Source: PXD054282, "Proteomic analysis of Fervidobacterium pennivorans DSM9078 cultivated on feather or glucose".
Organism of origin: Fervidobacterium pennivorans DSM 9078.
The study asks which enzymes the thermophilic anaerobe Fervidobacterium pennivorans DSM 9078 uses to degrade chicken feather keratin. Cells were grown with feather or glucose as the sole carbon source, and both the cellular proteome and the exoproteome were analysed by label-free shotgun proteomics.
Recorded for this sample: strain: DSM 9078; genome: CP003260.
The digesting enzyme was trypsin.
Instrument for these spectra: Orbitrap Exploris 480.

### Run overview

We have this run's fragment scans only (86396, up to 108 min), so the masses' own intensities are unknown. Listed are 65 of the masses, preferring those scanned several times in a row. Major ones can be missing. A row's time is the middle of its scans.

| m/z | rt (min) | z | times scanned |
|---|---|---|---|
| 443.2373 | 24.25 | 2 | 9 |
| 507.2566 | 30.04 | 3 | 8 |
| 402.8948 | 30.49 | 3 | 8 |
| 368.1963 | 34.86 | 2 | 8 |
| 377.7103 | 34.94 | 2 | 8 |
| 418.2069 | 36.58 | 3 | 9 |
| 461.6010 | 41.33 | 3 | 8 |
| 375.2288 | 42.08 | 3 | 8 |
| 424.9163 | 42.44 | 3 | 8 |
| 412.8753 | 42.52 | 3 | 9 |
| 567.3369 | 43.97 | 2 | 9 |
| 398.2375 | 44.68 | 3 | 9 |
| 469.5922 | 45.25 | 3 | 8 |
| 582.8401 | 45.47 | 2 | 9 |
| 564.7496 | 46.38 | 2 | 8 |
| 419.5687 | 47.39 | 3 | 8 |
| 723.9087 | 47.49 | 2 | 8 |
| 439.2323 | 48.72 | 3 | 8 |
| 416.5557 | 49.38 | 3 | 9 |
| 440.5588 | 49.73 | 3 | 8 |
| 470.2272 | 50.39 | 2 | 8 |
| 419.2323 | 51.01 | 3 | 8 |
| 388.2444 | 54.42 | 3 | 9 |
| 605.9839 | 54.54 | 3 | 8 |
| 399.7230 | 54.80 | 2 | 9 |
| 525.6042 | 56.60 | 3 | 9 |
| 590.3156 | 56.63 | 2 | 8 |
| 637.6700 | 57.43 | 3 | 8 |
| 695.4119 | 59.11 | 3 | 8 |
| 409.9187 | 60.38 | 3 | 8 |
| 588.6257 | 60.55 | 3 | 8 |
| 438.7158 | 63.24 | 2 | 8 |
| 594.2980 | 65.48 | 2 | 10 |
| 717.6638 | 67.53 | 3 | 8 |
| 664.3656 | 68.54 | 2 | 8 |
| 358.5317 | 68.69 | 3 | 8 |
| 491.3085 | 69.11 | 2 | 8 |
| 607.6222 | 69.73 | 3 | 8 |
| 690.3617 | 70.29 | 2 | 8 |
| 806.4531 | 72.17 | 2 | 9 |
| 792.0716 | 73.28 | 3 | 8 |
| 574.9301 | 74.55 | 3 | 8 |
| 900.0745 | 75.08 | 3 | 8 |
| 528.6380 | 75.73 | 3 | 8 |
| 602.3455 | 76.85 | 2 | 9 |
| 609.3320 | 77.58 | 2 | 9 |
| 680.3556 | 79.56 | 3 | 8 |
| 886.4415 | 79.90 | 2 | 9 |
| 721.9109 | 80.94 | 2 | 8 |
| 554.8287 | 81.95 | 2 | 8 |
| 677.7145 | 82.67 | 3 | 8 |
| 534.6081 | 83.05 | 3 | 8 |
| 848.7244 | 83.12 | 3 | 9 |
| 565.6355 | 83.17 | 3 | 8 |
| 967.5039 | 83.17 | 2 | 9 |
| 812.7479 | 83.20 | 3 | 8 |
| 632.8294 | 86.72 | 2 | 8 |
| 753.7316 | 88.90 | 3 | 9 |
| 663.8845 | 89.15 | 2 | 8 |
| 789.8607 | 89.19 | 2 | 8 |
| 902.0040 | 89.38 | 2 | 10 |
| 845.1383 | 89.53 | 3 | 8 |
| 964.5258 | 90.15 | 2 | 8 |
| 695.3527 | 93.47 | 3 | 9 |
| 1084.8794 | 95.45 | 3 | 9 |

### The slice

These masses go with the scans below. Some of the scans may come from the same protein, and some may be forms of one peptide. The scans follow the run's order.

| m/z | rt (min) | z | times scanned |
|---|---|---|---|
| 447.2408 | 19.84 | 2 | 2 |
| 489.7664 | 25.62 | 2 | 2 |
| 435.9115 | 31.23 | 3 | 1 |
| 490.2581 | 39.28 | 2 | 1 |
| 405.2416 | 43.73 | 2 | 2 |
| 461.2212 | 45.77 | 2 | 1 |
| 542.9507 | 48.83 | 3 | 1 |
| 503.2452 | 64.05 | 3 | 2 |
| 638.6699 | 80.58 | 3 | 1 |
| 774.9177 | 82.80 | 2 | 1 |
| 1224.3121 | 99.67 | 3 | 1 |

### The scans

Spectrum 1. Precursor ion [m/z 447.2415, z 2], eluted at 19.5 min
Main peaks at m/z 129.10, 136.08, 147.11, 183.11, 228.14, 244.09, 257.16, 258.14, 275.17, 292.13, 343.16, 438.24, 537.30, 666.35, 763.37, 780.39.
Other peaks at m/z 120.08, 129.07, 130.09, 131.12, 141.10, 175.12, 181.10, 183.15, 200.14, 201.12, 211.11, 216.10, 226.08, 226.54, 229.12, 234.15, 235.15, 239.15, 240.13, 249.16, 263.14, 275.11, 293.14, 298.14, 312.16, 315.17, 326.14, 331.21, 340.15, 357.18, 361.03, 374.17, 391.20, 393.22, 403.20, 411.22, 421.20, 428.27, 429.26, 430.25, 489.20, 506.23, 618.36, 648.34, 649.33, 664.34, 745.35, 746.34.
Matches:
1. INEVYQK: high, 99%
From: Endoribonuclease L-PSP, putative (Ferpe_0215, H9UA23)
Identified fragments:
129.10: y(1)-H2O
130.09: y(1)-NH3
136.08: Imm-Y
147.11: y(1)
200.14: a(2)
211.11: b(2)-NH3
216.10: NE-CO internal
226.08: NE-H2O internal
228.14: b(2)
235.15: VY-CO internal
244.09: NE internal
257.16: y(2)-H2O
258.14: y(2)-NH3
263.14: VY internal
275.17: y(2)
292.13: YQ internal
340.15: b(3)-NH3
343.16: NEV internal
357.18: b(3)
438.24: y(3)
506.23: NEVY internal
537.30: y(4)
648.34: y(5)-H2O
666.35: y(5)
763.37: y(6)-NH3
780.39: y(6)

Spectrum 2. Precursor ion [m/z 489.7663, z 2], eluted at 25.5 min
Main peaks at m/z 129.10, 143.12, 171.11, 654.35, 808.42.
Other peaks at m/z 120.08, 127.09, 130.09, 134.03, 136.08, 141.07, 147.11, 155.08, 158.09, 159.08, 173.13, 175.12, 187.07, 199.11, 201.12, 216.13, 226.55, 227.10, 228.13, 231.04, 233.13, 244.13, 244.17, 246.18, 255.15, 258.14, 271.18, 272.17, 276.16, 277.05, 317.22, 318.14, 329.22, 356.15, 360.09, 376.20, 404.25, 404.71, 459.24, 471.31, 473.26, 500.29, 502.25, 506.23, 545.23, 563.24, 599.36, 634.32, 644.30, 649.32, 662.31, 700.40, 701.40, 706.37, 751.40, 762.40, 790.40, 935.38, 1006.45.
Matches:
1. AVGPYSSAVK: high, 99%
From: Endoribonuclease L-PSP, putative (Ferpe_0215, H9UA23)
Identified fragments:
127.09: GP-CO internal
129.10: y(1)-H2O
130.09: y(1)-NH3
136.08: Imm-Y
141.07: SA-H2O internal
143.12: a(2)
147.11: y(1)
155.08: GP internal
159.08: SA internal
171.11: b(2)
228.13: b(3)
246.18: y(2)
317.22: y(3)
318.14: GPY internal
376.20: y(7)++
404.25: y(4)
404.71: y(8)++
506.23: PYSSA internal
634.32: a(7)
644.30: b(7)-H2O
654.35: y(6)
662.31: b(7)
751.40: y(7)
790.40: y(8)-H2O
808.42: y(8)

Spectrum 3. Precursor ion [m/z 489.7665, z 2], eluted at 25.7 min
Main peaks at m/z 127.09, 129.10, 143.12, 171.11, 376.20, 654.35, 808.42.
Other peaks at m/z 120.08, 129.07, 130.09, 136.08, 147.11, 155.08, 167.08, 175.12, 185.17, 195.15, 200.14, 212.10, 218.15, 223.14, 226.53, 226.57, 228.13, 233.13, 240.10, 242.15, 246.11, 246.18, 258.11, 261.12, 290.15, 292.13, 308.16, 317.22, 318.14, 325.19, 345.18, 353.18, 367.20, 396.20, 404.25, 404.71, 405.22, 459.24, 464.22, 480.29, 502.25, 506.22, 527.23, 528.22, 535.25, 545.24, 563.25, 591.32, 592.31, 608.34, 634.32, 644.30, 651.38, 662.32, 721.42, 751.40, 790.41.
The same precursor as scan 2 and at about the same time. Shared peaks include that scan's y(2), y(3), y(4), y(6), y(7), y(7)++, y(8) and y(8)++.
Matches:
1. AVGPYSSAVK: high, 99%
From: Endoribonuclease L-PSP, putative (Ferpe_0215, H9UA23)
Identified fragments:
127.09: GP-CO internal
129.10: y(1)-H2O
130.09: y(1)-NH3
136.08: Imm-Y
143.12: a(2)
147.11: y(1)
155.08: GP internal
171.11: b(2)
200.14: a(3)
228.13: b(3)
233.13: PY-CO internal
246.11: SSA internal
246.18: y(2)
261.12: PY internal
317.22: y(3)
318.14: GPY internal
325.19: b(4)
345.18: SSAV internal
367.20: y(7)-H2O++
376.20: y(7)++
396.20: y(8)-NH3++
404.25: y(4)
404.71: y(8)++
506.22: PYSSA internal
634.32: a(7)
644.30: b(7)-H2O
654.35: y(6)
662.32: b(7)
751.40: y(7)
790.41: y(8)-H2O
808.42: y(8)

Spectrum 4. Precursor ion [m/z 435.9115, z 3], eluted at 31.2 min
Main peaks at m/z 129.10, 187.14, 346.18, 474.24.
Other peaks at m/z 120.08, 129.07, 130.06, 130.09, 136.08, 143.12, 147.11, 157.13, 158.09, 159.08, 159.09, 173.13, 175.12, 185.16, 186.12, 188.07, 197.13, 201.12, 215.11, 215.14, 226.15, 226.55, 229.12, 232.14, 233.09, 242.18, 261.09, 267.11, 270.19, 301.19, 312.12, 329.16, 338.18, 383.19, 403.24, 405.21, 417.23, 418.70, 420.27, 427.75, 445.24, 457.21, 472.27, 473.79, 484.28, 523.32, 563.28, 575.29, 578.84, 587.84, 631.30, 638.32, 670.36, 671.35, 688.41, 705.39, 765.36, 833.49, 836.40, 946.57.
Matches:
1. MEVLKFEKGPK: high, 99%
From: Endoribonuclease L-PSP, putative (Ferpe_0215, H9UA23)
Identified fragments:
120.08: Imm-F
129.10: y(1)-H2O
130.09: y(1)-NH3
147.11: y(1)
226.15: y(2)-H2O
233.09: a(2)
261.09: b(2)
301.19: y(3)
473.79: y(8)++
523.32: y(9)++
578.84: y(10)-H2O++
587.84: y(10)++
705.39: y(6)
833.49: y(7)
946.57: y(8)

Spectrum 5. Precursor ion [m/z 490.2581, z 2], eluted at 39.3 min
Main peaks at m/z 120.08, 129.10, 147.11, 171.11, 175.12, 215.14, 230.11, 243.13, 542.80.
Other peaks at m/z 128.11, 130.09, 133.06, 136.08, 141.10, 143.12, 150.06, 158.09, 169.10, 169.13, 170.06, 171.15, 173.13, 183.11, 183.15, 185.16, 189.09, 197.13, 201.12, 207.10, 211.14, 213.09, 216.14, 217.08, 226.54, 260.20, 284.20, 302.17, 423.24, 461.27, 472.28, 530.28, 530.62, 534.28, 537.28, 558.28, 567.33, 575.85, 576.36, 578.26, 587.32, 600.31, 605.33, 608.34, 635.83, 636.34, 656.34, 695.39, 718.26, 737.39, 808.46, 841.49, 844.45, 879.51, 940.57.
Matches:
1. LEEFSKIN: low, 60%
From: Endoribonuclease L-PSP, putative (Ferpe_0215, H9UA23), if the peptide is right
Identified fragments:
120.08: Imm-F
133.06: y(1)
215.14: a(2)
243.13: b(2)
461.27: y(4)
608.34: y(5)
737.39: y(6)

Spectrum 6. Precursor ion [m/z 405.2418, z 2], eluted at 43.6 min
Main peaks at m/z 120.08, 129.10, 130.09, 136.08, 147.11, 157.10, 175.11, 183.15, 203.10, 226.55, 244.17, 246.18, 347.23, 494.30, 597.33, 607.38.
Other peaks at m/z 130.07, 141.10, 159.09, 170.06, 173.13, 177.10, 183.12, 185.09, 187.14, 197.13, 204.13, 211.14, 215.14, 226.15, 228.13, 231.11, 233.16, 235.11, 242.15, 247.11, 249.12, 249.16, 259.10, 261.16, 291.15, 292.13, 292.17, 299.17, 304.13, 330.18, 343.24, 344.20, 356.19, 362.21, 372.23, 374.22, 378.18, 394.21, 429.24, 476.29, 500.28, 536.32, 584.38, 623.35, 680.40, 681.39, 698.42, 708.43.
Matches:
1. TTIFTVK: high, 99%
From: Endoribonuclease L-PSP, putative (Ferpe_0215, H9UA23)
Identified fragments:
120.08: Imm-F
129.10: y(1)-H2O
130.09: y(1)-NH3
147.11: y(1)
175.11: a(2)
185.09: b(2)-H2O
203.10: b(2)
246.18: y(2)
344.20: TIF-H2O internal
347.23: y(3)
362.21: TIF internal
476.29: y(4)-H2O
494.30: y(4)
607.38: y(5)
708.43: y(6)

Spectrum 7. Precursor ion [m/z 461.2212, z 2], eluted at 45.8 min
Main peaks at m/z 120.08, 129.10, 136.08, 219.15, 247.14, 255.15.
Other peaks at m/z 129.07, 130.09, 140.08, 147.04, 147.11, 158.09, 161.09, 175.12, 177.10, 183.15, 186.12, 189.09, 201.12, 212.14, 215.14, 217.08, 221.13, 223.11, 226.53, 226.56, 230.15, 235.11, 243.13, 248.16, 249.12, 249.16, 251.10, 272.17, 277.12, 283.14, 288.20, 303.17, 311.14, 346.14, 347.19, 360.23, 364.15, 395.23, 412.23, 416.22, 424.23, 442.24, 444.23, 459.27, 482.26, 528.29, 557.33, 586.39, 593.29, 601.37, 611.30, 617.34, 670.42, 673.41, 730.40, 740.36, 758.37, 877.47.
Matches:
1. YFESFTK: high, 99%
From: Endoribonuclease L-PSP, putative (Ferpe_0215, H9UA23)
Identified fragments:
120.08: Imm-F
129.10: y(1)-H2O
130.09: y(1)-NH3
136.08: Imm-Y
147.11: y(1)
189.09: ES-CO internal
217.08: ES internal
221.13: FT-CO internal
230.15: y(2)-H2O
235.11: SF internal
248.16: y(2)
249.12: FT internal
277.12: FE internal
283.14: a(2)
311.14: b(2)
346.14: FES-H2O internal
364.15: FES internal
395.23: y(3)
482.26: y(4)
593.29: y(5)-H2O
611.30: y(5)
740.36: y(6)-H2O
758.37: y(6)

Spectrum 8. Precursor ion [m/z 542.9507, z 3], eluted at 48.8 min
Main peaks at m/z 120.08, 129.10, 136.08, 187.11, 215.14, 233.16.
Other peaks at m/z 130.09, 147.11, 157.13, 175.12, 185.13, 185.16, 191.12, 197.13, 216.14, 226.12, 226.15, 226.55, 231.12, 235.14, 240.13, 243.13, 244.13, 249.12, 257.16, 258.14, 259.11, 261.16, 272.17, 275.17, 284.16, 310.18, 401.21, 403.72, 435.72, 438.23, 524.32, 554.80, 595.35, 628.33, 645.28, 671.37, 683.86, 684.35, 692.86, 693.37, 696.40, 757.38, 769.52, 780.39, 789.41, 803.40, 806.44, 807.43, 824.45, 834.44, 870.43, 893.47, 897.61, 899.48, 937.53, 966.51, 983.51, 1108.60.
Relative to scan 1, this peptide measures about 733.36 Da heavier. Recurring here: scan 1's y(1), y(2), y(3) and y(6).
Matches:
1. LEEFSKINEVYQK: high, 99%
From: Endoribonuclease L-PSP, putative (Ferpe_0215, H9UA23)
Identified fragments:
120.08: Imm-F
129.10: y(1)-H2O
130.09: y(1)-NH3
136.08: Imm-Y
147.11: y(1)
215.14: a(2)
243.13: b(2)
257.16: y(2)-H2O
258.14: y(2)-NH3
275.17: y(2)
438.23: y(3)
554.80: y(9)++
628.33: y(10)++
683.86: y(11)-H2O++
684.35: y(11)-NH3++
692.86: y(11)++
757.38: y(12)++
780.39: y(6)
893.47: y(7)
1108.60: y(9)

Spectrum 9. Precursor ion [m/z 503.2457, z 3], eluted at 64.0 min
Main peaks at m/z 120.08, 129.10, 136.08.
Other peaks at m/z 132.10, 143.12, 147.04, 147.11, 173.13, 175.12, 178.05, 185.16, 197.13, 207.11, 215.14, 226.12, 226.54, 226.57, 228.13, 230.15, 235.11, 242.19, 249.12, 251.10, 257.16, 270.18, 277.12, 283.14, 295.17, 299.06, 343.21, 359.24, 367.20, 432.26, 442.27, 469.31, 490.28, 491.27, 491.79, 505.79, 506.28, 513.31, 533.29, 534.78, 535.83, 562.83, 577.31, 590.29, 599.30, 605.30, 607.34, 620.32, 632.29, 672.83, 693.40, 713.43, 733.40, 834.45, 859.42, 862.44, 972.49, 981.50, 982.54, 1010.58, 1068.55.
Relative to scan 7, the neutral mass is about 586.29 Da heavier. Moved by the same mass: that scan's y(1) to 733.40 (y(6) here), y(2) to 834.45 (y(7) here), y(3) to 981.50 (y(8) here), y(4) to 1068.55 (y(9) here).
Matches:
1. YFESFTKDFPAR: high, 99%
From: Endoribonuclease L-PSP, putative (Ferpe_0215, H9UA23)
Identified fragments:
120.08: Imm-F
136.08: Imm-Y
175.12: y(1)
207.11: SF-CO internal
230.15: TK internal
235.11: SF internal
249.12: FT internal
277.12: FE internal
283.14: a(2)
343.21: y(3)
367.20: y(6)++
490.28: y(4)
534.78: y(9)++
590.29: y(10)-H2O++
599.30: y(10)++
605.30: y(5)
672.83: y(11)++
733.40: y(6)
834.45: y(7)
981.50: y(8)
1068.55: y(9)

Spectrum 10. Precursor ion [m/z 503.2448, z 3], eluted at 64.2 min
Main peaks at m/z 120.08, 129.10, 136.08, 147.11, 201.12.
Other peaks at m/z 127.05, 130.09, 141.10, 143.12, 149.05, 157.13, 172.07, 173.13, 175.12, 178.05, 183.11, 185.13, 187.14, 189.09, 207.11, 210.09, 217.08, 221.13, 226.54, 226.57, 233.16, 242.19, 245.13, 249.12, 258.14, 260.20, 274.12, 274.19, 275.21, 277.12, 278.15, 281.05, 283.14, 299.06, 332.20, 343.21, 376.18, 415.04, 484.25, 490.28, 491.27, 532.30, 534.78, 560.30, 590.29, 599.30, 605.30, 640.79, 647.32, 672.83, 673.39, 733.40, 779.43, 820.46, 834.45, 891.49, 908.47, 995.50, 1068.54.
Same precursor as scan 9 and at about the same time. The peaks in common include that scan's y(4), y(5), y(6), y(7), y(9), y(9)++, y(10)++ and y(11)++.
Matches:
1. YFESFTKDFPAR: high, 99%
From: Endoribonuclease L-PSP, putative (Ferpe_0215, H9UA23)
Identified fragments:
120.08: Imm-F
136.08: Imm-Y
175.12: y(1)
283.14: a(2)
343.21: y(3)
490.28: y(4)
534.78: y(9)++
590.29: y(10)-H2O++
599.30: y(10)++
605.30: y(5)
672.83: y(11)++
733.40: y(6)
834.45: y(7)
1068.54: y(9)

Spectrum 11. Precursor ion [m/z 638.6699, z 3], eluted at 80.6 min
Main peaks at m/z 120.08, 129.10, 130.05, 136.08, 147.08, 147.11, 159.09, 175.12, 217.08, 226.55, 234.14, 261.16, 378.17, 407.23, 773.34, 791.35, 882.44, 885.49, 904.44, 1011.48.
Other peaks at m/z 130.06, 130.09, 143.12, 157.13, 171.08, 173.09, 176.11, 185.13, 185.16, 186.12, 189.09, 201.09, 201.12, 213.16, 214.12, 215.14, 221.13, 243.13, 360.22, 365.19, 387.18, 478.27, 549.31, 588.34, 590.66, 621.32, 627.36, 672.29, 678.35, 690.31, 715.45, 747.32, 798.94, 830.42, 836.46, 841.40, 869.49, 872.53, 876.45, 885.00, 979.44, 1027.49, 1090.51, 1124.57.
Matches:
1. TDTPERWEALELIVNK: medium, 80%
From: DNA repair exonuclease (Ferpe_1482, H9UDF8), if the peptide is right
Identified fragments:
129.10: y(1)-H2O
130.09: y(1)-NH3
147.11: y(1)
159.09: Imm-W
189.09: a(2)
217.08: b(2)
261.16: y(2)
360.22: y(3)
798.94: y(13)++

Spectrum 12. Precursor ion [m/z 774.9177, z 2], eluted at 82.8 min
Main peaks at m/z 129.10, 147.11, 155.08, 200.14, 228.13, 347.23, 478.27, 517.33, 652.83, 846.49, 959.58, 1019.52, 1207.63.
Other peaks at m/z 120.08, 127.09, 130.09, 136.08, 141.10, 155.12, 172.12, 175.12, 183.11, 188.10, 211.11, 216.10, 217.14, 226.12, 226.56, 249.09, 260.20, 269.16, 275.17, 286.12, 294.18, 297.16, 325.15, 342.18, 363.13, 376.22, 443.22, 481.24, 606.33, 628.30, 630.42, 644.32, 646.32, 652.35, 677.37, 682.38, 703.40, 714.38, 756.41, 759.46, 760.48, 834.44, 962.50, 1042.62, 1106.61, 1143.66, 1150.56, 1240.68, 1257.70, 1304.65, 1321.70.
Matches:
1. NLNTM(+15.99)LSEIGLSLK: high, 99%
From: Endoribonuclease L-PSP, putative (Ferpe_0215, H9UA23)
Identified fragments:
129.10: y(1)-H2O
130.09: y(1)-NH3
147.11: y(1)
188.10: NT-CO internal
200.14: a(2)
211.11: b(2)-NH3
216.10: NT internal
228.13: b(2)
249.09: TM(+15.99) internal
260.20: y(2)
325.15: b(3)-NH3
342.18: b(3)
347.23: y(3)
363.13: NTM(+15.99) internal
443.22: b(4)
517.33: y(5)
630.42: y(6)
652.35: y(12)-H2O++
759.46: y(7)
846.49: y(8)
959.58: y(9)
1042.62: y(10)-CH4SO
1106.61: y(10)
1143.66: y(11)-CH4SO
1257.70: y(12)-CH4SO
1321.70: y(12)
Probably mixed in: MIPGMGGAMDLVTGAK (2+, m/z 774.88): y(3) 275.17, y(4) 376.22, y(7) 703.40, y(8) 834.44, y(10) 962.50, y(11) 1019.52, y(12) 1150.56

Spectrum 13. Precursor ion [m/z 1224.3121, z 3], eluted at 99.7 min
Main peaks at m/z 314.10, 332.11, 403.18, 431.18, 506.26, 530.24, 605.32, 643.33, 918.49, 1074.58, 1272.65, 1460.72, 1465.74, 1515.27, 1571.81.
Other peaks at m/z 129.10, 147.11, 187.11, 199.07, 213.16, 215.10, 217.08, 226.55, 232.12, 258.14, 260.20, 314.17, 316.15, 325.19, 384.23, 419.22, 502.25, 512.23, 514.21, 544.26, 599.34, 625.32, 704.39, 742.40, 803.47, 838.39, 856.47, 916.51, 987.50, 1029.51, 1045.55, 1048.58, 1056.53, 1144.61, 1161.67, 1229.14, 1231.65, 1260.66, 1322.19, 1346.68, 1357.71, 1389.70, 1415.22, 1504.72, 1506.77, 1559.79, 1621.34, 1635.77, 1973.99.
Matches:
1. VGNLIFFSGILPINPETGELVNDSVENATEQILK: fairly high, 90%
From: Endoribonuclease L-PSP, putative (Ferpe_0215, H9UA23)
Identified fragments:
129.10: a(2)
147.11: y(1)
260.20: y(2)
384.23: b(4)
916.51: y(8)
1045.55: y(9)
1048.58: b(10)
1161.67: b(11)
1231.65: y(11)
1346.68: y(12)
1460.72: y(13)
1559.79: y(14)

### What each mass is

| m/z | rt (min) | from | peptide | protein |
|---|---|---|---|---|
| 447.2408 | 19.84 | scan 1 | INEVYQK | Endoribonuclease L-PSP, putative (H9UA23) |
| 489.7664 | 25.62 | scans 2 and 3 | AVGPYSSAVK | Endoribonuclease L-PSP, putative (H9UA23) |
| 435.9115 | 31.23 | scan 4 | MEVLKFEKGPK | Endoribonuclease L-PSP, putative (H9UA23) |
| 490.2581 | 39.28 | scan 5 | LEEFSKIN (uncertain) | Endoribonuclease L-PSP, putative (H9UA23), if the peptide is right |
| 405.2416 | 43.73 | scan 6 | TTIFTVK | Endoribonuclease L-PSP, putative (H9UA23) |
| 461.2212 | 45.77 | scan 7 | YFESFTK | Endoribonuclease L-PSP, putative (H9UA23) |
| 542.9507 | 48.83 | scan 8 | LEEFSKINEVYQK | Endoribonuclease L-PSP, putative (H9UA23) |
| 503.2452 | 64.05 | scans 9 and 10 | YFESFTKDFPAR | Endoribonuclease L-PSP, putative (H9UA23) |
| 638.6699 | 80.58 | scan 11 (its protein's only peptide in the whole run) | TDTPERWEALELIVNK (uncertain) | DNA repair exonuclease (H9UDF8), if the peptide is right (rests on one peptide) |
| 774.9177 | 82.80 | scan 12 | NLNTM(+15.99)LSEIGLSLK | Endoribonuclease L-PSP, putative (H9UA23) |
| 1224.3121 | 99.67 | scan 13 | VGNLIFFSGILPINPETGELVNDSVENATEQILK | Endoribonuclease L-PSP, putative (H9UA23) |

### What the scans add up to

- Scans 1, 2, 3, 4, 6, 7, 8, 9, 10, 12 and 13: 9 peptides of Endoribonuclease L-PSP, putative (Ferpe_0215, H9UA23). These scans cover residues 1-69 and 74-105 of its 127 residues. Scan 5 may belong here too.